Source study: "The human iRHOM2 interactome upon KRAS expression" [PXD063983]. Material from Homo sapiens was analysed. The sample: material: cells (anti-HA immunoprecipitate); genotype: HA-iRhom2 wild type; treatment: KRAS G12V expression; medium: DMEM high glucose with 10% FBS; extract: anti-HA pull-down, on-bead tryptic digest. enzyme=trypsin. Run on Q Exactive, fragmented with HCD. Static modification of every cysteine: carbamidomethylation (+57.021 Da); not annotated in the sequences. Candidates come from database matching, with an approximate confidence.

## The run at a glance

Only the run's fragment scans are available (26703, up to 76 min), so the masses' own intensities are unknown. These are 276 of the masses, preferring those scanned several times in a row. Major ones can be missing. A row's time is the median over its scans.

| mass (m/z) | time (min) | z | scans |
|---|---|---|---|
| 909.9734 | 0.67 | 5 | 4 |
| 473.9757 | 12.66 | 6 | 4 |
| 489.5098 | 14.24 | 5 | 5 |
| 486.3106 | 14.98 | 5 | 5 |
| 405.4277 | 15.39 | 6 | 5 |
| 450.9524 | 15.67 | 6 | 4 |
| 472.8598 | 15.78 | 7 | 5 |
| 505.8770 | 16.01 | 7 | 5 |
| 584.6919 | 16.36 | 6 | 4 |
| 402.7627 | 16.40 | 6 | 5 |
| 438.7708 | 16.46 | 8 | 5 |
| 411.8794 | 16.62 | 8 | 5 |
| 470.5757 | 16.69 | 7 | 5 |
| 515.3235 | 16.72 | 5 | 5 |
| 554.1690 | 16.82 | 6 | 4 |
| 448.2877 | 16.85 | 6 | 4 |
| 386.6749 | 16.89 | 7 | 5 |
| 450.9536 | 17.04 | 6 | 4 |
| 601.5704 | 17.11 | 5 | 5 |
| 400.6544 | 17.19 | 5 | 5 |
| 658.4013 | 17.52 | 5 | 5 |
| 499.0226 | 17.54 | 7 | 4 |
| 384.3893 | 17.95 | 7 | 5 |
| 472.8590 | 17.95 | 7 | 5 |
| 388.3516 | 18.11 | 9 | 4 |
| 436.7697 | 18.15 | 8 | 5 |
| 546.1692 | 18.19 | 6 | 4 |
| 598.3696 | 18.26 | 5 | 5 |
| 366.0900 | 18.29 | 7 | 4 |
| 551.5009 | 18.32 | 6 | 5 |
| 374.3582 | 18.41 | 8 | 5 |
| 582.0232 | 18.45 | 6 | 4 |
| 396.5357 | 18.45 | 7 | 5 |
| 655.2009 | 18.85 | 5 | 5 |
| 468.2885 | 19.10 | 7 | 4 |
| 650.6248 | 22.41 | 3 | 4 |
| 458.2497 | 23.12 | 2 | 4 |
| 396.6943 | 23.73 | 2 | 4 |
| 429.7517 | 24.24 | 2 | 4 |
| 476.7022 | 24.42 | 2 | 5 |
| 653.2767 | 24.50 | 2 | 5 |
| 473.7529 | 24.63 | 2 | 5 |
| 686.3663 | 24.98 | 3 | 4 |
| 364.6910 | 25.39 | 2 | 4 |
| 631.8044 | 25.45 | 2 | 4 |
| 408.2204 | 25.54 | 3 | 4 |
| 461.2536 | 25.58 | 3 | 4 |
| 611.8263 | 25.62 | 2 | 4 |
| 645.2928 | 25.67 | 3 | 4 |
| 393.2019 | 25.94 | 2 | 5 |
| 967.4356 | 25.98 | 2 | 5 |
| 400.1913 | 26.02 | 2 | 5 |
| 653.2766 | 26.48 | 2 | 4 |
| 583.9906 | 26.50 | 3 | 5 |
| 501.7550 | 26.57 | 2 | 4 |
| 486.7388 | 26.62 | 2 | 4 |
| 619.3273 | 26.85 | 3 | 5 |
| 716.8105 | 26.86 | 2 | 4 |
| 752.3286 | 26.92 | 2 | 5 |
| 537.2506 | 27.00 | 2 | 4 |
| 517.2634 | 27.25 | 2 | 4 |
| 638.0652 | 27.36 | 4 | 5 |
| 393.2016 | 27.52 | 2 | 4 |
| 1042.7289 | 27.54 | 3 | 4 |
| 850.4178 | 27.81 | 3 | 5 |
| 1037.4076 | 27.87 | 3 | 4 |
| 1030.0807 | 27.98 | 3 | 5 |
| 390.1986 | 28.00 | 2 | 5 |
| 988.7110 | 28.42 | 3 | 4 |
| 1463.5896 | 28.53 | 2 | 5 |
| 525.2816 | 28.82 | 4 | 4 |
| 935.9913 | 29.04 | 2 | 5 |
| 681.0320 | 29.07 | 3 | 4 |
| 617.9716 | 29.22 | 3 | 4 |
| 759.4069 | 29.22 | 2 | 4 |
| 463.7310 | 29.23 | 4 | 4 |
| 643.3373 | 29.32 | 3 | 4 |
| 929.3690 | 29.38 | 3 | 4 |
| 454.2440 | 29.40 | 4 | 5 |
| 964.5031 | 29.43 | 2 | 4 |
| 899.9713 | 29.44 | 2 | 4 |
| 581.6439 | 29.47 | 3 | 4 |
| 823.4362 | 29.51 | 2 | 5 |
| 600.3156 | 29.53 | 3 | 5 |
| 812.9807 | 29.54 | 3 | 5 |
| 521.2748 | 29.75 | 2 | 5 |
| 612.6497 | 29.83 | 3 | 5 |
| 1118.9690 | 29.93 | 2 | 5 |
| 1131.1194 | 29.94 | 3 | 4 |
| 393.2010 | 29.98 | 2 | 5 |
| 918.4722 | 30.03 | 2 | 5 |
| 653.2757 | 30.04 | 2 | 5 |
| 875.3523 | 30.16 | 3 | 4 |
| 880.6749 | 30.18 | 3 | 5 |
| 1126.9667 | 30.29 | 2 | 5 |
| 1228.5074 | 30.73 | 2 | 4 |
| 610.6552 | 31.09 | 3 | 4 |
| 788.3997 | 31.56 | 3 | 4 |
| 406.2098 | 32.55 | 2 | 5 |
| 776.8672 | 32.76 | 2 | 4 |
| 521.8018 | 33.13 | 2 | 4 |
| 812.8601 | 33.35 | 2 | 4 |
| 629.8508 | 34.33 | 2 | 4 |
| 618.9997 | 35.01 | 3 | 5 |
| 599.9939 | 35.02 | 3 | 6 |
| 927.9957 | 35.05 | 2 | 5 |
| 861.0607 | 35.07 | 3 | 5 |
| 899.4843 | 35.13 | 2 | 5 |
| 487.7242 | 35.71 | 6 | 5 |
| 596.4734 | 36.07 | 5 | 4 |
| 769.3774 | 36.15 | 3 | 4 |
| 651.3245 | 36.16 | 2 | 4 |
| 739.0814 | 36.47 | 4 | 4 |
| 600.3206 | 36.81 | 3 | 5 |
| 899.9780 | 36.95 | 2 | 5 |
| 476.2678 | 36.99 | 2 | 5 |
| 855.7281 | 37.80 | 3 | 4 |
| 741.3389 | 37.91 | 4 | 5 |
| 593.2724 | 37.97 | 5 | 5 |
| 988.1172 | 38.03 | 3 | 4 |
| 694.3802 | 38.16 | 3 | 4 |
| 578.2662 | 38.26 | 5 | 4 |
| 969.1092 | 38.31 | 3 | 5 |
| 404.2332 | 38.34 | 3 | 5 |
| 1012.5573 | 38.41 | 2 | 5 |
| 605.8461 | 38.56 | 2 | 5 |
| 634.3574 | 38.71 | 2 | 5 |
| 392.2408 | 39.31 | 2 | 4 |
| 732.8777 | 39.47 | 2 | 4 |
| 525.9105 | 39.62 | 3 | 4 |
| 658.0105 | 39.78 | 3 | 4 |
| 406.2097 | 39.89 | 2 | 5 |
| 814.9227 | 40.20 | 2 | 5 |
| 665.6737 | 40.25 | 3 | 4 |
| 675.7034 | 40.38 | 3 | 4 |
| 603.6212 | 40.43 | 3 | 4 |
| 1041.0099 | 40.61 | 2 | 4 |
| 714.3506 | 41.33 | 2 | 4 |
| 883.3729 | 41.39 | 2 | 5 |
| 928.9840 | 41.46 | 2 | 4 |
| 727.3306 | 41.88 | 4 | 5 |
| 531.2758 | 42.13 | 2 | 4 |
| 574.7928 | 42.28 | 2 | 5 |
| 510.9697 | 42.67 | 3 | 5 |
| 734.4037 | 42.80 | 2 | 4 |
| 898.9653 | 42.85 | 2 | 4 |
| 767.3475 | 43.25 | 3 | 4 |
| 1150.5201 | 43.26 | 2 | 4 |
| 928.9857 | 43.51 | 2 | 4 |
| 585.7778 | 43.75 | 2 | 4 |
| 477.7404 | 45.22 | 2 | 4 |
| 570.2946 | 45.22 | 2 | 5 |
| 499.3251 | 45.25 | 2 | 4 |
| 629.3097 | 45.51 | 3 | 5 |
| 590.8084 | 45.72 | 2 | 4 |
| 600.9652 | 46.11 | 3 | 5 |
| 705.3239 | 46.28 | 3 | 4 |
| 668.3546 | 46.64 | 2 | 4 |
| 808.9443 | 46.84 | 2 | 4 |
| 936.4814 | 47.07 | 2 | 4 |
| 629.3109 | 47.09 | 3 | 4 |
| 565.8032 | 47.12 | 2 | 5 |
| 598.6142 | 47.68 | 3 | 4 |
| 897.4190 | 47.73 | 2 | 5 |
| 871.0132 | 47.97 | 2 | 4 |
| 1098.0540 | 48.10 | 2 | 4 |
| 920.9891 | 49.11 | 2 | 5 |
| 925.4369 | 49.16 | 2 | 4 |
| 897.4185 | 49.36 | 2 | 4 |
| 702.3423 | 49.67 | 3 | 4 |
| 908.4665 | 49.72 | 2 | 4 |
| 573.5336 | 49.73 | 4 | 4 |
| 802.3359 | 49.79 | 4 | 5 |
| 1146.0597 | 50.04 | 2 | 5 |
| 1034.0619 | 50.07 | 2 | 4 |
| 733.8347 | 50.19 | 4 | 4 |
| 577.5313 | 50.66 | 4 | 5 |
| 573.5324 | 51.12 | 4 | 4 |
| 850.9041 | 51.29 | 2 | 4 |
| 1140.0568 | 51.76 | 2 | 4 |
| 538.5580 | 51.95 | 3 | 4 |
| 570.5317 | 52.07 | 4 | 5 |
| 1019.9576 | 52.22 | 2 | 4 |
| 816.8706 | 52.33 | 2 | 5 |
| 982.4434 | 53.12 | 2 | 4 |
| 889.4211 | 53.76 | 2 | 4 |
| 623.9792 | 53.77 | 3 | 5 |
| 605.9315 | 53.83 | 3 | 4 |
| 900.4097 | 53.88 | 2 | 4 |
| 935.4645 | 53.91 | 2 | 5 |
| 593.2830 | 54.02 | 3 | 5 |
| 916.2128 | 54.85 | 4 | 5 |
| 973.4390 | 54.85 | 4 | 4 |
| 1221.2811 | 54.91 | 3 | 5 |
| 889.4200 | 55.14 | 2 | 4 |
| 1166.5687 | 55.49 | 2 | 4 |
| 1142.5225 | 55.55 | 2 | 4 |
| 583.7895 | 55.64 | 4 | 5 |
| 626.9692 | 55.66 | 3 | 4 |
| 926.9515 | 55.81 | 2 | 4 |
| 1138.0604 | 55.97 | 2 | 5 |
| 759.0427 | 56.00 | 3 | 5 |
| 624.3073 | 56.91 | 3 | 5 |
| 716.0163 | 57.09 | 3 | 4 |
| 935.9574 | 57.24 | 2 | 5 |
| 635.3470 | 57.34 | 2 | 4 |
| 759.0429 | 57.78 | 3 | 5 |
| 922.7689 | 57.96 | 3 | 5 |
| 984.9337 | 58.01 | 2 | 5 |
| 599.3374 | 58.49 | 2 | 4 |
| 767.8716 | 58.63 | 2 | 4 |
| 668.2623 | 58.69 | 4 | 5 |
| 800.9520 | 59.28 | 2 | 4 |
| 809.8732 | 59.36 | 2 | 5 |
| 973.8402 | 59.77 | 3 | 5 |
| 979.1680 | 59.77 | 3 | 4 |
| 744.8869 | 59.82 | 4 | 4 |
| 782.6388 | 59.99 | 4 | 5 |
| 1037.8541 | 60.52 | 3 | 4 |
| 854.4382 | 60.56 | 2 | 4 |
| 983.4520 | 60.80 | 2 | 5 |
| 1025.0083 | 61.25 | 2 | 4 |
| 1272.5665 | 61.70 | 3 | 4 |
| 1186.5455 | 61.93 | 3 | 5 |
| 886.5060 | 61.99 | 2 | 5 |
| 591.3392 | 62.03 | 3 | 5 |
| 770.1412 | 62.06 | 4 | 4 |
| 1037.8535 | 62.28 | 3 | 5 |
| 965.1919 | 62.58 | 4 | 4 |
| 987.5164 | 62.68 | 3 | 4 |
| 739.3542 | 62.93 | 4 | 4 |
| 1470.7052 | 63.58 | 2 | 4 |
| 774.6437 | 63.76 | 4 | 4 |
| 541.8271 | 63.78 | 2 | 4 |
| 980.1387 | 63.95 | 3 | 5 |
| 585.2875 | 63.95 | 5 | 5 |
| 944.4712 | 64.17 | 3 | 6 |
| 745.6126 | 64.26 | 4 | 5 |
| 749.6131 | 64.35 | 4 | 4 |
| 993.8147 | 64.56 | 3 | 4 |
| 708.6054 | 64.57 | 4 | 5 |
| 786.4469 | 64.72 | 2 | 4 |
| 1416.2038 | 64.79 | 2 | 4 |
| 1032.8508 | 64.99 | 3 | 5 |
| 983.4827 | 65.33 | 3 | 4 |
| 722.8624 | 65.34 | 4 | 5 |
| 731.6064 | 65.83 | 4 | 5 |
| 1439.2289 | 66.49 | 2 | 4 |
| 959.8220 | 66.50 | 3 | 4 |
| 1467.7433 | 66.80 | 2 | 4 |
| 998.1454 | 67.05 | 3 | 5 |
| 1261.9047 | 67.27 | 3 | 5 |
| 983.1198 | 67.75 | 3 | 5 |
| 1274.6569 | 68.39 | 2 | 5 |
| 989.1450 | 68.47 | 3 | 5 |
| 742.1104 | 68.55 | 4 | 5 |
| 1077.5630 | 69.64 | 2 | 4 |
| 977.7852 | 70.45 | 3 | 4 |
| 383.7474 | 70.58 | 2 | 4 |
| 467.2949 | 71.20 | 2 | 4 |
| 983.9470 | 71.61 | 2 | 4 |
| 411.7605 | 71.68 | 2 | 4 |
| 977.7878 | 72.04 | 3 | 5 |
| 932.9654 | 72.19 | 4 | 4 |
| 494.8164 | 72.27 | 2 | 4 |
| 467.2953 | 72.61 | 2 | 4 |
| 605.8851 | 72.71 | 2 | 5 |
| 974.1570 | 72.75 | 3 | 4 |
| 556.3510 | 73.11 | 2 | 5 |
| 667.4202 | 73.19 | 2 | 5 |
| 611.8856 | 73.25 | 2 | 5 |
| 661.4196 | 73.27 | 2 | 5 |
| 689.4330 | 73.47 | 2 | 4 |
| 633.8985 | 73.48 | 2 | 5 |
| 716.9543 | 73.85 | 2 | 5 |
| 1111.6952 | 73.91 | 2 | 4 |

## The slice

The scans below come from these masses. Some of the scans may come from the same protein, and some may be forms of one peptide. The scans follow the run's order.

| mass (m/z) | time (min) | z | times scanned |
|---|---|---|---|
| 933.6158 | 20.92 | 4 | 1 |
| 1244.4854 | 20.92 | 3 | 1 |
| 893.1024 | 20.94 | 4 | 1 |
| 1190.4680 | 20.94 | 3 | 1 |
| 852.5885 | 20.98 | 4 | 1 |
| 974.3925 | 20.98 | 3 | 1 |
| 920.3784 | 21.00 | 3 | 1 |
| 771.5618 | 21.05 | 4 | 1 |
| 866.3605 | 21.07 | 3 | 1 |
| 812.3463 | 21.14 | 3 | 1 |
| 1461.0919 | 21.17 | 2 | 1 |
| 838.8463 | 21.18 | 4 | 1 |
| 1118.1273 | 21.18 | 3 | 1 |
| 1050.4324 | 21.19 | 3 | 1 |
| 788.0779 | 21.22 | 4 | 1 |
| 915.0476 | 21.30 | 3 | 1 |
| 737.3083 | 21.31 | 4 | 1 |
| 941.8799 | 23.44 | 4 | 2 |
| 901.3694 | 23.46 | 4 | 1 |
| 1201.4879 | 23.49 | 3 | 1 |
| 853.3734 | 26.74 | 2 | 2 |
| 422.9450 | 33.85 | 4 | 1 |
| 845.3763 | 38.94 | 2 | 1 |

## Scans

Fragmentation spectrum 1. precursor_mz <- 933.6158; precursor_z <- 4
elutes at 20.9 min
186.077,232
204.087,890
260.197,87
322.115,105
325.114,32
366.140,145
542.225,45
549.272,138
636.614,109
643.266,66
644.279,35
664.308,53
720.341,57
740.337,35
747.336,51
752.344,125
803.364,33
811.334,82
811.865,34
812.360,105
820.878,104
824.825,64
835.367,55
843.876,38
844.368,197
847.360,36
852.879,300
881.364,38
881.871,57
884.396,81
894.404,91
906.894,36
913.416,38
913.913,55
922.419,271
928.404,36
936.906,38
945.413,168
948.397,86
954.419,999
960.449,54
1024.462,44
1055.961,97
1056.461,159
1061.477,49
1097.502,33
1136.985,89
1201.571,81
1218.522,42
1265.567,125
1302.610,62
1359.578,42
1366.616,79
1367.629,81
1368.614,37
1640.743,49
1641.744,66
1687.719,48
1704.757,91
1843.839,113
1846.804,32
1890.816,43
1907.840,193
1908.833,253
Rank 1: SN[Glycan:HexNAc2Hex10]HTGFLHM[Oxidation]DCEIK
Confidence: very likely
Protein: Inactive rhomboid protein 2 (RHBDF2, Q6PJF5)
Peak labels:
m/z 954.42: Y1^2+
m/z 204.09: HexNAc
m/z 852.88: Y0^2+
m/z 1908.83: Y1 M+1
m/z 186.08: HexNAc-H2O
m/z 1907.84: Y1
m/z 1056.46: Y2^2+ M+1
m/z 366.14: HexHexNAc
m/z 549.27: y4
m/z 752.34: y12^2+
m/z 1265.57: y10
m/z 636.61: Y1^3+
m/z 322.12: b3-17
m/z 1055.96: Y2^2+
m/z 1704.76: Y0
m/z 1136.99: Y3^2+
m/z 260.20: y2
m/z 948.40: y7
m/z 811.33: y6
m/z 884.40: y7-64
m/z 1201.57: y10-64
m/z 1367.63: y11 M+1
m/z 1366.62: y11
m/z 1302.61: y11-64
m/z 720.34: y12-64^2+
m/z 747.34: y6-64
m/z 1061.48: y8
m/z 740.34: b7-17
m/z 644.28: b6

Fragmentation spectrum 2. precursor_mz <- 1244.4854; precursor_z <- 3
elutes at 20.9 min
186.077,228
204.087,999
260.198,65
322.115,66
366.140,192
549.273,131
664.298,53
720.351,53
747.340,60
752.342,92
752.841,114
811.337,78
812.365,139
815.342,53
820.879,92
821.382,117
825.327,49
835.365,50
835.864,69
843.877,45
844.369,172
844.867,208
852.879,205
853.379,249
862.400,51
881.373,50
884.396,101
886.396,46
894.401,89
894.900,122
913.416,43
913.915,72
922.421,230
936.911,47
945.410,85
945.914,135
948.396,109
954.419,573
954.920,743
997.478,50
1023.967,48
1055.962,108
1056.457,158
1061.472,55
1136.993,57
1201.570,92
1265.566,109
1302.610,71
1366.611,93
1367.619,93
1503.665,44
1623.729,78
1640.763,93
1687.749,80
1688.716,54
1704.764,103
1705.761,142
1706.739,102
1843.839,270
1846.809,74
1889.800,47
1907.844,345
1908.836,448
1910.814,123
Rank 1: SN[Glycan:HexNAc2Hex10]HTGFLHM[Oxidation]DCEIK
Confidence: very likely
Protein: Inactive rhomboid protein 2 (RHBDF2, Q6PJF5)
Peak labels:
m/z 204.09: HexNAc
m/z 954.92: Y1^2+ M+1
m/z 954.42: Y1^2+
m/z 1908.84: Y1 M+1
m/z 1907.84: Y1
m/z 853.38: Y0^2+ M+1
m/z 186.08: HexNAc-H2O
m/z 852.88: Y0^2+
m/z 366.14: HexHexNAc
m/z 1056.46: Y2^2+ M+1
m/z 1705.76: Y0 M+1
m/z 549.27: y4
m/z 752.84: y12^2+ M+1
m/z 1265.57: y10
m/z 948.40: y7
m/z 1055.96: Y2^2+
m/z 1704.76: Y0
m/z 884.40: y7-64
m/z 1367.62: y11 M+1
m/z 1366.61: y11
m/z 752.34: y12^2+
m/z 1201.57: y10-64
m/z 811.34: y6
m/z 1302.61: y11-64
m/z 322.12: b3-17
m/z 260.20: y2
m/z 747.34: y6-64
m/z 1136.99: Y3^2+
m/z 1061.47: y8
m/z 664.30: y5
m/z 997.48: y8-64
m/z 1503.67: y12

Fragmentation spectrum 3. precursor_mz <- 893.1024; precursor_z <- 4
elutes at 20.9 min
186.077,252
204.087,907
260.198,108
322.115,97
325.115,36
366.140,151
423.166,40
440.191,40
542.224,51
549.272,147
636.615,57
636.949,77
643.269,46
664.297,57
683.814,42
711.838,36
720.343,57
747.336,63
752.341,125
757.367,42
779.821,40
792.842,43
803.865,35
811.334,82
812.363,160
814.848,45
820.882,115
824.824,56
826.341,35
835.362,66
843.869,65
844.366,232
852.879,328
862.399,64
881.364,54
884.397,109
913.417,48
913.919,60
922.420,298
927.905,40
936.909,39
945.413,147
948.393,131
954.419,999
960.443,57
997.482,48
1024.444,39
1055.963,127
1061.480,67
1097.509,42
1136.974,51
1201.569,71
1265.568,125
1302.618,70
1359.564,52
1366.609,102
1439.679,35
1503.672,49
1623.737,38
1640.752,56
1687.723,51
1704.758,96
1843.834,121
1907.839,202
Rank 1: SN[Glycan:HexNAc2Hex9]HTGFLHM[Oxidation]DCEIK
Confidence: very likely
Protein: Inactive rhomboid protein 2 (RHBDF2, Q6PJF5)
Peak labels:
m/z 954.42: Y1^2+
m/z 204.09: HexNAc
m/z 852.88: Y0^2+
m/z 186.08: HexNAc-H2O
m/z 1907.84: Y1
m/z 366.14: HexHexNAc
m/z 549.27: y4
m/z 948.39: y7
m/z 1055.96: Y2^2+
m/z 1265.57: y10
m/z 752.34: y12^2+
m/z 884.40: y7-64
m/z 260.20: y2
m/z 1366.61: y11
m/z 322.12: b3-17
m/z 1704.76: Y0
m/z 811.33: y6
m/z 636.95: Y1^3+ M+1
m/z 1201.57: y10-64
m/z 1302.62: y11-64
m/z 1061.48: y8
m/z 747.34: y6-64
m/z 720.34: y12-64^2+
m/z 636.62: Y1^3+
m/z 664.30: y5
m/z 1136.97: Y3^2+
m/z 1503.67: y12
m/z 997.48: y8-64
m/z 683.81: y11^2+
m/z 757.37: b7
m/z 423.17: b4-17
m/z 779.82: b13^2+
m/z 440.19: b4
m/z 1024.44: b9-17
m/z 1439.68: y12-64

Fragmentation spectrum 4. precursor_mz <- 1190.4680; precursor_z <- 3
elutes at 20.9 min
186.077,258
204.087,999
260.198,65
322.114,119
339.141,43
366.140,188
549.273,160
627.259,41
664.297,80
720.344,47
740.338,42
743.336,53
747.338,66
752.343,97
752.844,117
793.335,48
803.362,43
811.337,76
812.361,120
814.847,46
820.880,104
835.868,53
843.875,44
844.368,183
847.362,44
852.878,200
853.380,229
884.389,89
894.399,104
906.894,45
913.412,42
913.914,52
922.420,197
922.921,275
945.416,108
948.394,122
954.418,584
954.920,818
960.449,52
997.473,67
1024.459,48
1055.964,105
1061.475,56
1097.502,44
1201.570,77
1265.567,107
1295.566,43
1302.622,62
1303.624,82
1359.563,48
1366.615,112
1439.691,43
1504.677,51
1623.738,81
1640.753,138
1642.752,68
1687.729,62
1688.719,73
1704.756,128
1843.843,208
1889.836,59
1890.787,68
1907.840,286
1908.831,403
Rank 1: SN[Glycan:HexNAc2Hex9]HTGFLHM[Oxidation]DCEIK
Confidence: very likely
Protein: Inactive rhomboid protein 2 (RHBDF2, Q6PJF5)
Peak labels:
m/z 204.09: HexNAc
m/z 954.92: Y1^2+ M+1
m/z 954.42: Y1^2+
m/z 1908.83: Y1 M+1
m/z 1907.84: Y1
m/z 186.08: HexNAc-H2O
m/z 853.38: Y0^2+ M+1
m/z 852.88: Y0^2+
m/z 366.14: HexHexNAc
m/z 549.27: y4
m/z 1704.76: Y0
m/z 948.39: y7
m/z 322.11: b3-17
m/z 752.84: y12^2+ M+1
m/z 1366.62: y11
m/z 1265.57: y10
m/z 1055.96: Y2^2+
m/z 752.34: y12^2+
m/z 1303.62: y11-64 M+1
m/z 664.30: y5
m/z 1201.57: y10-64
m/z 811.34: y6
m/z 997.47: y8-64
m/z 747.34: y6-64
m/z 260.20: y2
m/z 1302.62: y11-64
m/z 1061.48: y8
m/z 743.34: y12-18^2+
m/z 793.34: y6-18
m/z 720.34: y12-64^2+
m/z 339.14: b3
m/z 740.34: b7-17
m/z 627.26: b6-17

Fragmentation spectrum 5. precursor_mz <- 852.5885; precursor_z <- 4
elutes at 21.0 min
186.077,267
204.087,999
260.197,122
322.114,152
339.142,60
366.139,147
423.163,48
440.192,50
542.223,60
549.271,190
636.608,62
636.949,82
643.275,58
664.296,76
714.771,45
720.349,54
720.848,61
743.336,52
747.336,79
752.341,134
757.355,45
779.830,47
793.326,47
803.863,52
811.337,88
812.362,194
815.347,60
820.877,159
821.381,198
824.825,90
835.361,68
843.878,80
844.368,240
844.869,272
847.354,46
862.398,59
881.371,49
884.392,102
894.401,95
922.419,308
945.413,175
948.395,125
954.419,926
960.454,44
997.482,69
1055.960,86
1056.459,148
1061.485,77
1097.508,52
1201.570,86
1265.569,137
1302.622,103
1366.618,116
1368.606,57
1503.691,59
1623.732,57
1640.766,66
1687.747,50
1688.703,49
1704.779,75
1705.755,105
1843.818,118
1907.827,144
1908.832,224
Rank 1: SN[Glycan:HexNAc2Hex8]HTGFLHM[Oxidation]DCEIK
Confidence: very likely
Protein: Inactive rhomboid protein 2 (RHBDF2, Q6PJF5)
Peak labels:
m/z 204.09: HexNAc
m/z 954.42: Y1^2+
m/z 186.08: HexNAc-H2O
m/z 1908.83: Y1 M+1
m/z 549.27: y4
m/z 322.11: b3-17
m/z 1056.46: Y2^2+ M+1
m/z 366.14: HexHexNAc
m/z 1907.83: Y1
m/z 1265.57: y10
m/z 752.34: y12^2+
m/z 948.40: y7
m/z 260.20: y2
m/z 1366.62: y11
m/z 1302.62: y11-64
m/z 884.39: y7-64
m/z 811.34: y6
m/z 1201.57: y10-64
m/z 1055.96: Y2^2+
m/z 747.34: y6-64
m/z 1061.49: y8
m/z 664.30: y5
m/z 997.48: y8-64
m/z 636.61: Y1^3+
m/z 339.14: b3
m/z 1503.69: y12
m/z 743.34: y12-18^2+
m/z 440.19: b4
m/z 423.16: b4-17
m/z 779.83: b13^2+
m/z 793.33: y6-18
m/z 714.77: b12-17^2+
m/z 757.36: b7

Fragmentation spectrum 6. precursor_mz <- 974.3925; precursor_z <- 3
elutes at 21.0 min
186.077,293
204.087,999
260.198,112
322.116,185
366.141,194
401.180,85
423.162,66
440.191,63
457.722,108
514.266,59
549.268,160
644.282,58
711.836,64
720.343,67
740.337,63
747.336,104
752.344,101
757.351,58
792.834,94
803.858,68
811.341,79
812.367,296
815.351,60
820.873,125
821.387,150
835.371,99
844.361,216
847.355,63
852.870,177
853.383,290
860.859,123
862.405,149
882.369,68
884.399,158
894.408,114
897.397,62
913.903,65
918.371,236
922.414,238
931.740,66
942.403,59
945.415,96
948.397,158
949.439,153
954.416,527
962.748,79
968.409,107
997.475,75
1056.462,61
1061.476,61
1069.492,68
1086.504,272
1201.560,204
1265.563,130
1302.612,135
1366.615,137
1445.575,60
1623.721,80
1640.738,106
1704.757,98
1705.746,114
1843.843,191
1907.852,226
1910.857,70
Rank 1: SNHTGFLHM[Oxidation]DCEIK, glycosylated (about 1216 Da of glycan, composition uncertain)
Confidence: very likely
Protein: Inactive rhomboid protein 2 (RHBDF2, Q6PJF5)
Peak labels:
m/z 204.09: HexNAc
m/z 954.42: Y1^2+
m/z 186.08: HexNAc-H2O
m/z 1907.85: Y1
m/z 366.14: HexHexNAc
m/z 322.12: b3-17
m/z 852.87: Y0^2+
m/z 549.27: y4
m/z 884.40: y7-64
m/z 948.40: y7
m/z 1366.62: y11
m/z 1302.61: y11-64
m/z 1265.56: y10
m/z 894.41: b8
m/z 1705.75: Y0 M+1
m/z 260.20: y2
m/z 747.34: y6-64
m/z 752.34: y12^2+
m/z 1704.76: Y0
m/z 811.34: y6
m/z 997.48: y8-64
m/z 720.34: y12-64^2+
m/z 423.16: b4-17
m/z 440.19: b4
m/z 740.34: b7-17
m/z 1061.48: y8
m/z 1445.58: b12
m/z 757.35: b7
m/z 644.28: b6

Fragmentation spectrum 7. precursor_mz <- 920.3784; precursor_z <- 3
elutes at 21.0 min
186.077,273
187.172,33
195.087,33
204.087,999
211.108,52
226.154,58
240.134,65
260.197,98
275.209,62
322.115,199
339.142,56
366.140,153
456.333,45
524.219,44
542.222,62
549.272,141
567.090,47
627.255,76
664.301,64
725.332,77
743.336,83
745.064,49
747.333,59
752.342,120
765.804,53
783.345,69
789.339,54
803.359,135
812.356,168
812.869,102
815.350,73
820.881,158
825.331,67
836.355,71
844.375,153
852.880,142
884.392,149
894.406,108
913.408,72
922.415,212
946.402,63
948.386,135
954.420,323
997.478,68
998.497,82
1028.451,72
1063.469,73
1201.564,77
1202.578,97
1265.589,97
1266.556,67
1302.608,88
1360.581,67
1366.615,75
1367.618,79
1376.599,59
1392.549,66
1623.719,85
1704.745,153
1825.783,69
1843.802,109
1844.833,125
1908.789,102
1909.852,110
Rank 1: SN[Glycan:HexNAc2Hex4]HTGFLHM[Oxidation]DCEIK
Confidence: very likely
Protein: Inactive rhomboid protein 2 (RHBDF2, Q6PJF5)
Peak labels:
m/z 204.09: HexNAc
m/z 954.42: Y1^2+
m/z 186.08: HexNAc-H2O
m/z 322.12: b3-17
m/z 1704.75: Y0
m/z 366.14: HexHexNAc
m/z 884.39: y7-64
m/z 852.88: Y0^2+
m/z 549.27: y4
m/z 948.39: y7
m/z 752.34: y12^2+
m/z 260.20: y2
m/z 1202.58: y10-64 M+1
m/z 743.34: y12-18^2+
m/z 1367.62: y11 M+1
m/z 1201.56: y10-64
m/z 627.26: b6-17
m/z 1366.62: y11
m/z 997.48: y8-64
m/z 664.30: y5
m/z 747.33: y6-64
m/z 339.14: b3

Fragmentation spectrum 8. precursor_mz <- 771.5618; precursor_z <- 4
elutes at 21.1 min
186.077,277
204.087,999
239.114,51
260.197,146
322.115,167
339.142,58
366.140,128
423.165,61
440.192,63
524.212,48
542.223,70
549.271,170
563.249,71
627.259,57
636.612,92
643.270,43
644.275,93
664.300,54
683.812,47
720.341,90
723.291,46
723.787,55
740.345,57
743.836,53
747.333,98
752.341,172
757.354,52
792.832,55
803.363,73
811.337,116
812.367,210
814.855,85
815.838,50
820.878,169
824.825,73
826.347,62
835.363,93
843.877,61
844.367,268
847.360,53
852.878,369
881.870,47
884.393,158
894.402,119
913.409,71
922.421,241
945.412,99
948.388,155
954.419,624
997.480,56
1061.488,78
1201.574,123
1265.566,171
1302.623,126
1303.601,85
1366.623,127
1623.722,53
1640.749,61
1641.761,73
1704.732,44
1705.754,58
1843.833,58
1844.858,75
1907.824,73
Rank 1: SN[Glycan:HexNAc2Hex6]HTGFLHM[Oxidation]DCEIK
Confidence: very likely
Protein: Inactive rhomboid protein 2 (RHBDF2, Q6PJF5)
Peak labels:
m/z 204.09: HexNAc
m/z 954.42: Y1^2+
m/z 852.88: Y0^2+
m/z 186.08: HexNAc-H2O
m/z 752.34: y12^2+
m/z 1265.57: y10
m/z 549.27: y4
m/z 322.12: b3-17
m/z 884.39: y7-64
m/z 948.39: y7
m/z 260.20: y2
m/z 366.14: HexHexNAc
m/z 1366.62: y11
m/z 1302.62: y11-64
m/z 1201.57: y10-64
m/z 811.34: y6
m/z 747.33: y6-64
m/z 644.28: b6
m/z 636.61: Y1^3+
m/z 720.34: y12-64^2+
m/z 1061.49: y8
m/z 1907.82: Y1
m/z 440.19: b4
m/z 423.17: b4-17
m/z 339.14: b3
m/z 740.35: b7-17
m/z 627.26: b6-17
m/z 997.48: y8-64
m/z 723.79: b12^2+ M+1
m/z 664.30: y5
m/z 743.84: y12-17^2+
m/z 757.35: b7
m/z 239.11: internal HT
m/z 683.81: y11^2+
m/z 723.29: b12^2+
m/z 1704.73: Y0

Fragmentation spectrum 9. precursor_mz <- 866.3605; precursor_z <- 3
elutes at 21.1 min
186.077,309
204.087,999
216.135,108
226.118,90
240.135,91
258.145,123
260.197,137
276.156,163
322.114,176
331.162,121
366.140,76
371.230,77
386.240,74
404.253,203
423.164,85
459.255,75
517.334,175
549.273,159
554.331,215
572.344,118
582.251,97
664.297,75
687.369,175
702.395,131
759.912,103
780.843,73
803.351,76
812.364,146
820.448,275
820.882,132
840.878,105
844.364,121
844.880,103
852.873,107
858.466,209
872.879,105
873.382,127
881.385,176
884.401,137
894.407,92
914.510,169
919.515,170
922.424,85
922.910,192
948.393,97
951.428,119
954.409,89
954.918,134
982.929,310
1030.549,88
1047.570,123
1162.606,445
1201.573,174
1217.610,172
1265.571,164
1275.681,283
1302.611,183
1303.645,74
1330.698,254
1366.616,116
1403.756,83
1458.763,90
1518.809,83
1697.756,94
Rank 1: SN[Glycan:HexNAc2Hex3]HTGFLHM[Oxidation]DCEIK
Confidence: very likely
Protein: Inactive rhomboid protein 2 (RHBDF2, Q6PJF5)
Peak labels:
m/z 204.09: HexNAc
m/z 186.08: HexNAc-H2O
m/z 1302.61: y11-64
m/z 322.11: b3-17
m/z 1201.57: y10-64
m/z 1265.57: y10
m/z 549.27: y4
m/z 260.20: y2
m/z 884.40: y7-64
m/z 954.92: Y1^2+ M+1
m/z 1366.62: y11
m/z 852.87: Y0^2+
m/z 948.39: y7
m/z 954.41: Y1^2+
m/z 423.16: b4-17
m/z 371.23: y3-18
m/z 366.14: HexHexNAc
m/z 664.30: y5

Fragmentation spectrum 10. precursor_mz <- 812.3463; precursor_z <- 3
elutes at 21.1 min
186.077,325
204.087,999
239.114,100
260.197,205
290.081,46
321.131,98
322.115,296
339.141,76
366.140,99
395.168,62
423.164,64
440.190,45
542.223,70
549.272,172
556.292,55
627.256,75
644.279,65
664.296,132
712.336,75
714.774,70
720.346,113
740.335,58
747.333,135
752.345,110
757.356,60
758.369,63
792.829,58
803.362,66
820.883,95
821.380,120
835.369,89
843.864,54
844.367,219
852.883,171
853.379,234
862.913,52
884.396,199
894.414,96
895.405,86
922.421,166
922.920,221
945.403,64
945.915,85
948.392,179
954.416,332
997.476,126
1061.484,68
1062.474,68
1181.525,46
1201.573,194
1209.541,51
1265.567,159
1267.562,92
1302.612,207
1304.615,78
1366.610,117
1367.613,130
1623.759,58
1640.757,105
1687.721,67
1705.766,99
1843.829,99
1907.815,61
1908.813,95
Rank 1: SN[Glycan:HexNAc2Hex2]HTGFLHM[Oxidation]DCEIK
Confidence: very likely
Protein: Inactive rhomboid protein 2 (RHBDF2, Q6PJF5)
Peak labels:
m/z 204.09: HexNAc
m/z 954.42: Y1^2+
m/z 186.08: HexNAc-H2O
m/z 322.12: b3-17
m/z 853.38: Y0^2+ M+1
m/z 1302.61: y11-64
m/z 260.20: y2
m/z 884.40: y7-64
m/z 1201.57: y10-64
m/z 948.39: y7
m/z 549.27: y4
m/z 852.88: Y0^2+
m/z 1265.57: y10
m/z 747.33: y6-64
m/z 664.30: y5
m/z 1367.61: y11 M+1
m/z 997.48: y8-64
m/z 1366.61: y11
m/z 752.35: y12^2+
m/z 239.11: internal HT
m/z 366.14: HexHexNAc
m/z 321.13: b3-18
m/z 894.41: b8
m/z 1908.81: Y1 M+1
m/z 339.14: b3
m/z 627.26: b6-17
m/z 714.77: b12-17^2+
m/z 1061.48: y8
m/z 644.28: b6
m/z 423.16: b4-17
m/z 1907.82: Y1
m/z 757.36: b7
m/z 740.34: b7-17
m/z 290.08: internal CE
m/z 440.19: b4

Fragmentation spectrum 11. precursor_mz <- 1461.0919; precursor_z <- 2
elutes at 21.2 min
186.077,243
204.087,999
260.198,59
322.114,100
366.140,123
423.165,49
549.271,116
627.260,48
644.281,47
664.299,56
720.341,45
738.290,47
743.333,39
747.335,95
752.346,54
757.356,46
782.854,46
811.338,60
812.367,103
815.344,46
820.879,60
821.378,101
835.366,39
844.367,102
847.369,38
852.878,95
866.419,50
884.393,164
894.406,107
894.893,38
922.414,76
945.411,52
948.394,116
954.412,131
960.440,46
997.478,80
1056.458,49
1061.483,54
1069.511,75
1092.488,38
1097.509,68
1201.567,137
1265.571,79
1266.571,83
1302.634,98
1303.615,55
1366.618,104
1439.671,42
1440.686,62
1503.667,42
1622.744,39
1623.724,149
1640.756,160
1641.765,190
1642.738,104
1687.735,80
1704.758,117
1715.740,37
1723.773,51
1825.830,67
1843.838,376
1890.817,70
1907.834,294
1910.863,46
Rank 1: SN[Glycan:HexNAc2Hex5]HTGFLHM[Oxidation]DCEIK
Confidence: very likely
Protein: Inactive rhomboid protein 2 (RHBDF2, Q6PJF5)
Peak labels:
m/z 204.09: HexNAc
m/z 1907.83: Y1
m/z 186.08: HexNAc-H2O
m/z 884.39: y7-64
m/z 1201.57: y10-64
m/z 954.41: Y1^2+
m/z 366.14: HexHexNAc
m/z 1704.76: Y0
m/z 549.27: y4
m/z 948.39: y7
m/z 1366.62: y11
m/z 322.11: b3-17
m/z 747.34: y6-64
m/z 852.88: Y0^2+
m/z 1266.57: y10 M+1
m/z 997.48: y8-64
m/z 1265.57: y10
m/z 1440.69: y12-64 M+1
m/z 811.34: y6
m/z 260.20: y2
m/z 664.30: y5
m/z 1061.48: y8
m/z 752.35: y12^2+
m/z 423.17: b4-17
m/z 627.26: b6-17
m/z 644.28: b6
m/z 720.34: y12-64^2+
m/z 1503.67: y12
m/z 1439.67: y12-64
m/z 743.33: y12-18^2+
m/z 1092.49: b10-64

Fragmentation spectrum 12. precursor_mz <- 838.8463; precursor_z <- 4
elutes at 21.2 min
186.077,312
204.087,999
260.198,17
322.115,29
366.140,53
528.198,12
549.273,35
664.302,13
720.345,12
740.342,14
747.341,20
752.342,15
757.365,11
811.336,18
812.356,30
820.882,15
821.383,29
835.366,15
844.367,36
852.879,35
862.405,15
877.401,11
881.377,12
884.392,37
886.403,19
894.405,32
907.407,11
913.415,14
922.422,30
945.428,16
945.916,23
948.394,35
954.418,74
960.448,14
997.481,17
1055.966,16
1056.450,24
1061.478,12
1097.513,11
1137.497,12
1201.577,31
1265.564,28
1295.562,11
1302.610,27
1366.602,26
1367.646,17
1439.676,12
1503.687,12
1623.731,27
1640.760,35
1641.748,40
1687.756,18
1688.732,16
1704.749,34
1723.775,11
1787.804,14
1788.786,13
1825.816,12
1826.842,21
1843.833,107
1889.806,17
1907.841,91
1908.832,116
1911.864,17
Rank 1: SNHTGFLHM[Oxidation]DCEIK carrying about 1648 Da of N-glycan of unsettled composition
Confidence: very likely
Protein: Inactive rhomboid protein 2 (RHBDF2, Q6PJF5)
Peak labels:
m/z 204.09: HexNAc
m/z 186.08: HexNAc-H2O
m/z 1908.83: Y1 M+1
m/z 1907.84: Y1
m/z 954.42: Y1^2+
m/z 366.14: HexHexNAc
m/z 884.39: y7-64
m/z 549.27: y4
m/z 948.39: y7
m/z 852.88: Y0^2+
m/z 1704.75: Y0
m/z 1201.58: y10-64
m/z 322.12: b3-17
m/z 1265.56: y10
m/z 1302.61: y11-64
m/z 1366.60: y11
m/z 747.34: y6-64
m/z 811.34: y6
m/z 997.48: y8-64
m/z 260.20: y2
m/z 1055.97: Y2^2+
m/z 752.34: y12^2+
m/z 740.34: b7-17
m/z 664.30: y5
m/z 1061.48: y8
m/z 1503.69: y12
m/z 720.35: y12-64^2+
m/z 1439.68: y12-64
m/z 528.20: Hex2HexNAc
m/z 877.40: b8-17
m/z 757.37: b7

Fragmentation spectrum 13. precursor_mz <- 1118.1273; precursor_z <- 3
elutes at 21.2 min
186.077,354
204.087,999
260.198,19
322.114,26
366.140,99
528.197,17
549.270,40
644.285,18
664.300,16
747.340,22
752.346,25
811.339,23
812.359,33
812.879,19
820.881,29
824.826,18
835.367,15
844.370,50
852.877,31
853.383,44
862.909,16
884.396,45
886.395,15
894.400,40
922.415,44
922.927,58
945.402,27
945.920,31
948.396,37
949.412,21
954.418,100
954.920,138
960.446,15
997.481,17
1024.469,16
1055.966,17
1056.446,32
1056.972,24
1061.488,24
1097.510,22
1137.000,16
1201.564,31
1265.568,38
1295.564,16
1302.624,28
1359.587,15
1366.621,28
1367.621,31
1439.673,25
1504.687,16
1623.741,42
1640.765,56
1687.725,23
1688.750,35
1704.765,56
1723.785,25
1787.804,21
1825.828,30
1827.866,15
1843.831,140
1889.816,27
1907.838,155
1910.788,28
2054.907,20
Rank 1: SNHTGFLHM[Oxidation]DCEIK plus an N-glycan near 1648 Da; its composition is open
Confidence: very likely
Protein: Inactive rhomboid protein 2 (RHBDF2, Q6PJF5)
Peak labels:
m/z 204.09: HexNAc
m/z 186.08: HexNAc-H2O
m/z 1907.84: Y1
m/z 954.92: Y1^2+ M+1
m/z 954.42: Y1^2+
m/z 366.14: HexHexNAc
m/z 1704.77: Y0
m/z 884.40: y7-64
m/z 853.38: Y0^2+ M+1
m/z 549.27: y4
m/z 1265.57: y10
m/z 948.40: y7
m/z 1367.62: y11 M+1
m/z 852.88: Y0^2+
m/z 1366.62: y11
m/z 1302.62: y11-64
m/z 322.11: b3-17
m/z 1439.67: y12-64
m/z 752.35: y12^2+
m/z 1061.49: y8
m/z 811.34: y6
m/z 747.34: y6-64
m/z 260.20: y2
m/z 644.29: b6
m/z 1055.97: Y2^2+
m/z 997.48: y8-64
m/z 528.20: Hex2HexNAc
m/z 1137.00: Y3^2+
m/z 664.30: y5

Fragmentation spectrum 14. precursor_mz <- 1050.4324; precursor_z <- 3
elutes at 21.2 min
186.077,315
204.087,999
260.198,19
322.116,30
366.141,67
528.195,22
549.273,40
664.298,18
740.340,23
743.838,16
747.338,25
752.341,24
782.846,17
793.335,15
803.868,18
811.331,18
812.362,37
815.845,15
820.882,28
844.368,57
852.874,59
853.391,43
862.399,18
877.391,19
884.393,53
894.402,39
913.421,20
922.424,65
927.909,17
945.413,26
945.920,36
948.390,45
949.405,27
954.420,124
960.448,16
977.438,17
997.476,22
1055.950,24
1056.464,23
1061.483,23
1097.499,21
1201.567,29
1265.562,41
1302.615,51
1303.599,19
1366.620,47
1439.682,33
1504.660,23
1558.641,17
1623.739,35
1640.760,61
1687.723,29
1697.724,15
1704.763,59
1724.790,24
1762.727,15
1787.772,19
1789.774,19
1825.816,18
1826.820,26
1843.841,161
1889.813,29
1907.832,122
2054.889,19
Rank 1: SNHTGFLHM[Oxidation]DCEIK with an N-glycan of about 1445 Da, composition not settled
Confidence: very likely
Protein: Inactive rhomboid protein 2 (RHBDF2, Q6PJF5)
Peak labels:
m/z 204.09: HexNAc
m/z 186.08: HexNAc-H2O
m/z 954.42: Y1^2+
m/z 1907.83: Y1
m/z 366.14: HexHexNAc
m/z 852.87: Y0^2+
m/z 1704.76: Y0
m/z 884.39: y7-64
m/z 1302.62: y11-64
m/z 1366.62: y11
m/z 948.39: y7
m/z 1265.56: y10
m/z 549.27: y4
m/z 1439.68: y12-64
m/z 322.12: b3-17
m/z 1201.57: y10-64
m/z 747.34: y6-64
m/z 1055.95: Y2^2+
m/z 752.34: y12^2+
m/z 740.34: b7-17
m/z 1061.48: y8
m/z 528.20: Hex2HexNAc
m/z 997.48: y8-64
m/z 260.20: y2
m/z 877.39: b8-17
m/z 811.33: y6
m/z 664.30: y5
m/z 1558.64: b13
m/z 743.84: y12-17^2+
m/z 793.34: y6-18

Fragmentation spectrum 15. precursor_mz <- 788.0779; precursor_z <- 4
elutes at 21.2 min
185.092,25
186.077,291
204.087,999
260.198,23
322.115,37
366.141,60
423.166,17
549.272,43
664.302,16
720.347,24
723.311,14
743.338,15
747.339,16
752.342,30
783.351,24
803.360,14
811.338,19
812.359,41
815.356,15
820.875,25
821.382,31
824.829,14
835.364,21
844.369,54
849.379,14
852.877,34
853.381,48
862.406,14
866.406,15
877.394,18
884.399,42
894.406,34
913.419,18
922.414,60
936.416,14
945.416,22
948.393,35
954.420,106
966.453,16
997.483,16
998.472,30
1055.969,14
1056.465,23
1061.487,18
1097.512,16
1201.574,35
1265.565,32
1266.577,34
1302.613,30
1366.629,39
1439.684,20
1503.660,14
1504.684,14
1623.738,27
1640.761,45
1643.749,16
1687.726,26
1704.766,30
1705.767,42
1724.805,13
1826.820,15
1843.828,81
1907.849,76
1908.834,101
Rank 1: SNHTGFLHM[Oxidation]DCEIK with an N-glycan of about 1445 Da, composition not settled
Confidence: very likely
Protein: Inactive rhomboid protein 2 (RHBDF2, Q6PJF5)
Peak labels:
m/z 204.09: HexNAc
m/z 186.08: HexNAc-H2O
m/z 954.42: Y1^2+
m/z 1907.85: Y1
m/z 366.14: HexHexNAc
m/z 853.38: Y0^2+ M+1
m/z 549.27: y4
m/z 1705.77: Y0 M+1
m/z 884.40: y7-64
m/z 1366.63: y11
m/z 322.12: b3-17
m/z 948.39: y7
m/z 1201.57: y10-64
m/z 894.41: b8
m/z 1266.58: y10 M+1
m/z 852.88: Y0^2+
m/z 1265.57: y10
m/z 752.34: y12^2+
m/z 1704.77: Y0
m/z 1302.61: y11-64
m/z 720.35: y12-64^2+
m/z 1056.47: Y2^2+ M+1
m/z 260.20: y2
m/z 1439.68: y12-64
m/z 811.34: y6
m/z 1061.49: y8
m/z 877.39: b8-17
m/z 423.17: b4-17
m/z 997.48: y8-64
m/z 747.34: y6-64
m/z 664.30: y5
m/z 743.34: y12-18^2+
m/z 1503.66: y12
m/z 1055.97: Y2^2+

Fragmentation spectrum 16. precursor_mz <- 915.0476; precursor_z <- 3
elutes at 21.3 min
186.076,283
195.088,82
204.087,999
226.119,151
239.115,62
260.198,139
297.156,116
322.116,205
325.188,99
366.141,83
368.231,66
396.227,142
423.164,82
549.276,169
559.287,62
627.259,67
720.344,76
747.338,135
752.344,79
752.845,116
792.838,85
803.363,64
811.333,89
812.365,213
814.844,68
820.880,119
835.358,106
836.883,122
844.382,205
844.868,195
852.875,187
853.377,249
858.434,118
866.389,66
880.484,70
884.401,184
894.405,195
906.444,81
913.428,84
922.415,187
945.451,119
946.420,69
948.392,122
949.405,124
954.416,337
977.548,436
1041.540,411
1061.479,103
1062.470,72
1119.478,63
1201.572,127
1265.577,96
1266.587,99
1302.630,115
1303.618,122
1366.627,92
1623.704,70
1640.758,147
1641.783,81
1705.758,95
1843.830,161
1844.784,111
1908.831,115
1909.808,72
Rank 1: SNHTGFLHM[Oxidation]DCEIK with an N-glycan of about 1038 Da, composition not settled
Confidence: very likely
Protein: Inactive rhomboid protein 2 (RHBDF2, Q6PJF5)
Peak labels:
m/z 204.09: HexNAc
m/z 954.42: Y1^2+
m/z 186.08: HexNAc-H2O
m/z 853.38: Y0^2+ M+1
m/z 322.12: b3-17
m/z 852.88: Y0^2+
m/z 884.40: y7-64
m/z 549.28: y4
m/z 260.20: y2
m/z 747.34: y6-64
m/z 1201.57: y10-64
m/z 948.39: y7
m/z 752.85: y12^2+ M+1
m/z 1061.48: y8
m/z 1266.59: y10 M+1
m/z 1265.58: y10
m/z 1366.63: y11
m/z 811.33: y6
m/z 366.14: HexHexNAc
m/z 423.16: b4-17
m/z 752.34: y12^2+
m/z 720.34: y12-64^2+
m/z 627.26: b6-17

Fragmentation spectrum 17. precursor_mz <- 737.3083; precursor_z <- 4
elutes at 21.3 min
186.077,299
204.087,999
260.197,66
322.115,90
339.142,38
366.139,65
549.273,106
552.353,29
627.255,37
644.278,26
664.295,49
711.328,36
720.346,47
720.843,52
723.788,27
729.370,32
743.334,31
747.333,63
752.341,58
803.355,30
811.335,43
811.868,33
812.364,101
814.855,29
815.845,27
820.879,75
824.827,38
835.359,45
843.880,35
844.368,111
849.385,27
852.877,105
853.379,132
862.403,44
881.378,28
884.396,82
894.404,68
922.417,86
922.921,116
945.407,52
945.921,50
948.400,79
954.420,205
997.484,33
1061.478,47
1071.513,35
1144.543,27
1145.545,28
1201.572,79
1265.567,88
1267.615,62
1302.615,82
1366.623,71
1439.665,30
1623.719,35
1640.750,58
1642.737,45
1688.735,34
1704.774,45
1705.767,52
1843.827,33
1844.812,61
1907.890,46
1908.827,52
Rank 1: SNHTGFLHM[Oxidation]DCEIK carrying about 1241 Da of N-glycan of unsettled composition
Confidence: very likely
Protein: Inactive rhomboid protein 2 (RHBDF2, Q6PJF5)
Peak labels:
m/z 204.09: HexNAc
m/z 186.08: HexNAc-H2O
m/z 954.42: Y1^2+
m/z 853.38: Y0^2+ M+1
m/z 549.27: y4
m/z 852.88: Y0^2+
m/z 322.12: b3-17
m/z 1265.57: y10
m/z 1302.62: y11-64
m/z 884.40: y7-64
m/z 1201.57: y10-64
m/z 948.40: y7
m/z 1366.62: y11
m/z 260.20: y2
m/z 366.14: HexHexNAc
m/z 747.33: y6-64
m/z 752.34: y12^2+
m/z 1705.77: Y0 M+1
m/z 720.84: y12-64^2+ M+1
m/z 664.30: y5
m/z 720.35: y12-64^2+
m/z 1061.48: y8
m/z 1704.77: Y0
m/z 811.34: y6
m/z 339.14: b3
m/z 627.26: b6-17
m/z 997.48: y8-64
m/z 743.33: y12-18^2+
m/z 1145.55: y9-64 M+1
m/z 1144.54: y9-64
m/z 644.28: b6

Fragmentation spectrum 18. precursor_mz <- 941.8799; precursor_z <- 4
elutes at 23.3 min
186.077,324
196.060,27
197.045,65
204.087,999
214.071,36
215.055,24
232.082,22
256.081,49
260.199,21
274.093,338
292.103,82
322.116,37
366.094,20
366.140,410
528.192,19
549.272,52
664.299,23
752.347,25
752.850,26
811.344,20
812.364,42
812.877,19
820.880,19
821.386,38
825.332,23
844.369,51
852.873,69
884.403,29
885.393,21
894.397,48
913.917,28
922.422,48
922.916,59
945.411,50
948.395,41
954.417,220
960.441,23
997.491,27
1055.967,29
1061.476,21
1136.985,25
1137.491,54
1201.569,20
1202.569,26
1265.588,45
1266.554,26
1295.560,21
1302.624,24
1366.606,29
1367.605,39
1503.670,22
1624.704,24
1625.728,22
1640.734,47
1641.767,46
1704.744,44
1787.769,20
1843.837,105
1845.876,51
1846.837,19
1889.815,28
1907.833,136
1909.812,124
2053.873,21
Rank 1: SN[Glycan:HexNAc4Hex5Fuc1NeuAc1]HTGFLHM[Oxidation]DCEIK
Confidence: very likely
Protein: Inactive rhomboid protein 2 (RHBDF2, Q6PJF5)
Peak labels:
m/z 204.09: HexNAc
m/z 366.14: HexHexNAc
m/z 274.09: NeuAc-H2O
m/z 186.08: HexNAc-H2O
m/z 954.42: Y1^2+
m/z 1907.83: Y1
m/z 292.10: NeuAc
m/z 852.87: Y0^2+
m/z 1137.49: Y3^2+ M+1
m/z 549.27: y4
m/z 1265.59: y10
m/z 1704.74: Y0
m/z 948.40: y7
m/z 1367.61: y11 M+1
m/z 322.12: b3-17
m/z 1366.61: y11
m/z 884.40: y7-64
m/z 1055.97: Y2^2+
m/z 1202.57: y10-64 M+1
m/z 752.85: y12^2+ M+1
m/z 752.35: y12^2+
m/z 1136.99: Y3^2+
m/z 1302.62: y11-64
m/z 664.30: y5
m/z 1503.67: y12
m/z 2053.87: Y1+Fuc
m/z 260.20: y2
m/z 1061.48: y8
m/z 811.34: y6
m/z 1201.57: y10-64
m/z 528.19: Hex2HexNAc

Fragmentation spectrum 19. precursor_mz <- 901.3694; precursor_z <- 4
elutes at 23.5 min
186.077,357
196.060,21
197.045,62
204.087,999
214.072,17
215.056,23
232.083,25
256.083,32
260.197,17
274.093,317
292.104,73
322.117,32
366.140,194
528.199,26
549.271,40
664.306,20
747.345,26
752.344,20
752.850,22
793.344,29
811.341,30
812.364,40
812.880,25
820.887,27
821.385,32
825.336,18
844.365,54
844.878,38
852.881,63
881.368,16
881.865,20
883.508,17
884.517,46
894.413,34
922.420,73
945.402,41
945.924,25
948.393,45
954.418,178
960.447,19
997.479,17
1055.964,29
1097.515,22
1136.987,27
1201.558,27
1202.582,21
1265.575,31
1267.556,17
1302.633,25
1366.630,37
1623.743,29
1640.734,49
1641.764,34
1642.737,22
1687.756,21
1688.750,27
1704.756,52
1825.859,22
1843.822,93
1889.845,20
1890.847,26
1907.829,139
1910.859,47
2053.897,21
Rank 1: SNHTGFLHM[Oxidation]DCEIK with an N-glycan of about 1898 Da, composition not settled
Confidence: very likely
Protein: Inactive rhomboid protein 2 (RHBDF2, Q6PJF5)
Peak labels:
m/z 204.09: HexNAc
m/z 186.08: HexNAc-H2O
m/z 274.09: NeuAc-H2O
m/z 366.14: HexHexNAc
m/z 954.42: Y1^2+
m/z 1907.83: Y1
m/z 292.10: NeuAc
m/z 852.88: Y0^2+
m/z 1704.76: Y0
m/z 948.39: y7
m/z 549.27: y4
m/z 1366.63: y11
m/z 894.41: b8
m/z 322.12: b3-17
m/z 1265.58: y10
m/z 811.34: y6
m/z 1055.96: Y2^2+
m/z 1136.99: Y3^2+
m/z 528.20: Hex2HexNAc
m/z 752.85: y12^2+ M+1
m/z 2053.90: Y1+Fuc
m/z 752.34: y12^2+
m/z 664.31: y5
m/z 260.20: y2
m/z 997.48: y8-64

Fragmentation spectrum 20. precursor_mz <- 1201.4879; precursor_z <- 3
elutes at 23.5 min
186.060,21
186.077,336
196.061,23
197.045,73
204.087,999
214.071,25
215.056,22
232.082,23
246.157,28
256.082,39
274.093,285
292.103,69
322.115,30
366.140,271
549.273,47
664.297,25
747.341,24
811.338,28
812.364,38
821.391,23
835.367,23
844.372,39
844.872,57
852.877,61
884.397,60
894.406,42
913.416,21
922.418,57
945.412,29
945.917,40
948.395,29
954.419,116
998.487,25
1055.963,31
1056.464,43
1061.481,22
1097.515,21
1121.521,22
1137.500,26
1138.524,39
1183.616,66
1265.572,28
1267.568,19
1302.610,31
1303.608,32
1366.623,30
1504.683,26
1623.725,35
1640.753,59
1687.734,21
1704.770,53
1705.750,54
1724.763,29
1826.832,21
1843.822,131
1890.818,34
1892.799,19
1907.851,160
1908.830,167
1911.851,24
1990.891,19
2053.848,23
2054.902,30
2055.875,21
Rank 1: SNHTGFLHM[Oxidation]DCEIK plus an N-glycan near 1898 Da; its composition is open
Confidence: very likely
Protein: Inactive rhomboid protein 2 (RHBDF2, Q6PJF5)
Peak labels:
m/z 204.09: HexNAc
m/z 186.08: HexNAc-H2O
m/z 274.09: NeuAc-H2O
m/z 366.14: HexHexNAc
m/z 1907.85: Y1
m/z 954.42: Y1^2+
m/z 292.10: NeuAc
m/z 852.88: Y0^2+
m/z 884.40: y7-64
m/z 1704.77: Y0
m/z 549.27: y4
m/z 1056.46: Y2^2+ M+1
m/z 1055.96: Y2^2+
m/z 322.12: b3-17
m/z 1366.62: y11
m/z 948.40: y7
m/z 1265.57: y10
m/z 811.34: y6
m/z 664.30: y5
m/z 747.34: y6-64
m/z 1061.48: y8

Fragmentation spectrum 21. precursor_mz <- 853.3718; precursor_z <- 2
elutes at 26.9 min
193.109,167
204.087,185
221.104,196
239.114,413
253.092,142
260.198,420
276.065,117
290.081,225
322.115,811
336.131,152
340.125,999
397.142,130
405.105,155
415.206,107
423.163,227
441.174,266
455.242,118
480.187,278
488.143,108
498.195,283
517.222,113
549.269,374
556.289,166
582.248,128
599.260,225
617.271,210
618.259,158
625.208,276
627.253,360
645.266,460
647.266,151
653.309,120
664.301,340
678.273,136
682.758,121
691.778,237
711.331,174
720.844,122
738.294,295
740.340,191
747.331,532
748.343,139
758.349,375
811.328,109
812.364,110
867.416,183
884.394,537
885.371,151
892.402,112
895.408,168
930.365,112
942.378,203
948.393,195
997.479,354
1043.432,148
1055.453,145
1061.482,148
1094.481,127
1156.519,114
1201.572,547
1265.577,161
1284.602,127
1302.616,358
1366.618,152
Rank 1: SN[Deamidated]HTGFLHM[Oxidation]DCEIK
Confidence: near certain
Protein: Inactive rhomboid protein 2 (RHBDF2, Q6PJF5)
Peak labels:
m/z 340.13: b3
m/z 322.12: b3-18
m/z 1201.57: y10-64
m/z 884.39: y7-64
m/z 747.33: y6-64
m/z 645.27: b6
m/z 260.20: y2
m/z 239.11: internal HT
m/z 758.35: b7
m/z 549.27: y4
m/z 627.25: b6-18
m/z 1302.62: y11-64
m/z 997.48: y8-64
m/z 664.30: y5
m/z 498.20: b5
m/z 480.19: b5-18
m/z 441.17: b4
m/z 423.16: b4-18
m/z 290.08: internal CE
m/z 617.27: a6
m/z 221.10: internal HT-18
m/z 948.39: y7
m/z 740.34: b7-18
m/z 867.42: a8
m/z 895.41: b8
m/z 1265.58: y10
m/z 405.11: internal DCE
m/z 1366.62: y11
m/z 647.27: y5-17
m/z 1061.48: y8
m/z 253.09: internal N[Deamidated]H
m/z 455.24: internal GFLH
m/z 276.07: internal DC
m/z 811.33: y6

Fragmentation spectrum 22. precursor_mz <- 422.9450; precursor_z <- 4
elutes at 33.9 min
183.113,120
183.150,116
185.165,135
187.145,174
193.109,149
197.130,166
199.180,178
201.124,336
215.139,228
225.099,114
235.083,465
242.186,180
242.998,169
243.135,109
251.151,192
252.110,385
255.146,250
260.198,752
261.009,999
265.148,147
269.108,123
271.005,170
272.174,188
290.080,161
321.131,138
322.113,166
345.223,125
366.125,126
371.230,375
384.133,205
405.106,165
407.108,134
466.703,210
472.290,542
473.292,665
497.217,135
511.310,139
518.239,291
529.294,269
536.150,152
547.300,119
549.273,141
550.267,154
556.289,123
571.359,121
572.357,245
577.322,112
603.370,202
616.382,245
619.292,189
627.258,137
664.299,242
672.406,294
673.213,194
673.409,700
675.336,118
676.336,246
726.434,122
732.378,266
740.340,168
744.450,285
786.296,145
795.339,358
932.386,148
Compared with scan 21, this peptide measures about 16.98 Da lighter. Shared peaks include that scan's y2, y4 and y5.
Rank 1: SNHTGFLHMDCEIK
Confidence: very likely
Protein: Inactive rhomboid protein 2 (RHBDF2, Q6PJF5)
Peak labels:
m/z 260.20: y2
m/z 371.23: y3-18
m/z 795.34: y6
m/z 664.30: y5
m/z 466.70: y7^2+
m/z 242.19: y2-18
m/z 740.34: b7-17
m/z 322.11: b3-17
m/z 549.27: y4
m/z 321.13: b3-18
m/z 627.26: b6-17
m/z 497.22: b5

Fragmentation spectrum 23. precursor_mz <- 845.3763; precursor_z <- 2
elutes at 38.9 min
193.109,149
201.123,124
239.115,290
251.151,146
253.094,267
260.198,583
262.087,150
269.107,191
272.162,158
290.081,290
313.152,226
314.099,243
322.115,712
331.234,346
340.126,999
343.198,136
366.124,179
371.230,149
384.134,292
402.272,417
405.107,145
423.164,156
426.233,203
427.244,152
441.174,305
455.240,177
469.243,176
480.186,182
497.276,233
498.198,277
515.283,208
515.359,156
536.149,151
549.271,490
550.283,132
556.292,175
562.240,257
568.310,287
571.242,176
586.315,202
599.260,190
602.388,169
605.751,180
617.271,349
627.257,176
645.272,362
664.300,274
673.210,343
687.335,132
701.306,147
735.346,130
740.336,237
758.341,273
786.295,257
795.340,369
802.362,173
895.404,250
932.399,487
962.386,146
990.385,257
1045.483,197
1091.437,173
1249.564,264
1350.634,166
Against scan 22, this peptide measures about 0.99 Da heavier. Shared peaks include that scan's y2, y4, y5 and y6. Moved by the same mass: that scan's b5 to 498.20.
Rank 1: SN[Deamidated]HTGFLHMDCEIK
Confidence: near certain
Protein: Inactive rhomboid protein 2 (RHBDF2, Q6PJF5)
Peak labels:
m/z 340.13: b3
m/z 322.12: b3-18
m/z 260.20: y2
m/z 549.27: y4
m/z 932.40: y7
m/z 795.34: y6
m/z 441.17: b4
m/z 384.13: internal HMD
m/z 239.12: internal HT
m/z 290.08: internal CE
m/z 498.20: b5
m/z 664.30: y5
m/z 253.09: internal N[Deamidated]H
m/z 1249.56: y10
m/z 562.24: b10-18^2+
m/z 895.40: b8
m/z 740.34: b7-18
m/z 1045.48: y8
m/z 269.11: internal HM
m/z 480.19: b5-18
m/z 455.24: internal GFLH
m/z 571.24: b10^2+
m/z 627.26: b6-18
m/z 423.16: b4-18
m/z 536.15: internal MDCE
m/z 262.09: internal CE-28
m/z 371.23: y3-18
m/z 251.15: internal LH
m/z 405.11: internal DCE
m/z 735.35: y12-18^2+

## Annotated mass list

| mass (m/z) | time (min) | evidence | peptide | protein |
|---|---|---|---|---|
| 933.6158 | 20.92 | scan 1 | SN[Glycan:HexNAc2Hex10]HTGFLHM[Oxidation]DCEIK | RHBDF2 |
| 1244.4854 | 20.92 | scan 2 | SN[Glycan:HexNAc2Hex10]HTGFLHM[Oxidation]DCEIK | RHBDF2 |
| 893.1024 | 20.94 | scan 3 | SN[Glycan:HexNAc2Hex9]HTGFLHM[Oxidation]DCEIK | RHBDF2 |
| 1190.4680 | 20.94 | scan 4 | SN[Glycan:HexNAc2Hex9]HTGFLHM[Oxidation]DCEIK | RHBDF2 |
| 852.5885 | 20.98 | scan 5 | SN[Glycan:HexNAc2Hex8]HTGFLHM[Oxidation]DCEIK | RHBDF2 |
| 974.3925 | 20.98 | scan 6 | SNHTGFLHM[Oxidation]DCEIK, glycosylated (about 1216 Da of glycan, composition uncertain) | RHBDF2 |
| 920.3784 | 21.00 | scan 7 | SN[Glycan:HexNAc2Hex4]HTGFLHM[Oxidation]DCEIK | RHBDF2 |
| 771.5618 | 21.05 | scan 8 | SN[Glycan:HexNAc2Hex6]HTGFLHM[Oxidation]DCEIK | RHBDF2 |
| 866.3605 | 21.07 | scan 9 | SN[Glycan:HexNAc2Hex3]HTGFLHM[Oxidation]DCEIK | RHBDF2 |
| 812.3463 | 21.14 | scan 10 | SN[Glycan:HexNAc2Hex2]HTGFLHM[Oxidation]DCEIK | RHBDF2 |
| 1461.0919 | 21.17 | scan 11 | SN[Glycan:HexNAc2Hex5]HTGFLHM[Oxidation]DCEIK | RHBDF2 |
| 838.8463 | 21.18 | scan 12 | SNHTGFLHM[Oxidation]DCEIK carrying about 1648 Da of N-glycan of unsettled composition | RHBDF2 |
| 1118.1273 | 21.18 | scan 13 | SNHTGFLHM[Oxidation]DCEIK plus an N-glycan near 1648 Da; its composition is open | RHBDF2 |
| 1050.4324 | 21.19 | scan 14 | SNHTGFLHM[Oxidation]DCEIK plus an N-glycan near 1445 Da; its composition is open | RHBDF2 |
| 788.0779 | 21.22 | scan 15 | SNHTGFLHM[Oxidation]DCEIK, glycosylated (about 1445 Da of glycan, composition uncertain) | RHBDF2 |
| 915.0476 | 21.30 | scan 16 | SNHTGFLHM[Oxidation]DCEIK with an N-glycan of about 1038 Da, composition not settled | RHBDF2 |
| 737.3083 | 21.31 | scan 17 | SNHTGFLHM[Oxidation]DCEIK with an N-glycan of about 1241 Da, composition not settled | RHBDF2 |
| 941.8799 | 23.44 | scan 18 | SN[Glycan:HexNAc4Hex5Fuc1NeuAc1]HTGFLHM[Oxidation]DCEIK | RHBDF2 |
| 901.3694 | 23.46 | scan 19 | SNHTGFLHM[Oxidation]DCEIK plus an N-glycan near 1898 Da; its composition is open | RHBDF2 |
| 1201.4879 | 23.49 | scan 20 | SNHTGFLHM[Oxidation]DCEIK with an N-glycan of about 1898 Da, composition not settled | RHBDF2 |
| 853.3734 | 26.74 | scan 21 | SN[Deamidated]HTGFLHM[Oxidation]DCEIK | RHBDF2 |
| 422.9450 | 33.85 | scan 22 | SNHTGFLHMDCEIK | RHBDF2 |
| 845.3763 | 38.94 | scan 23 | SN[Deamidated]HTGFLHMDCEIK | RHBDF2 |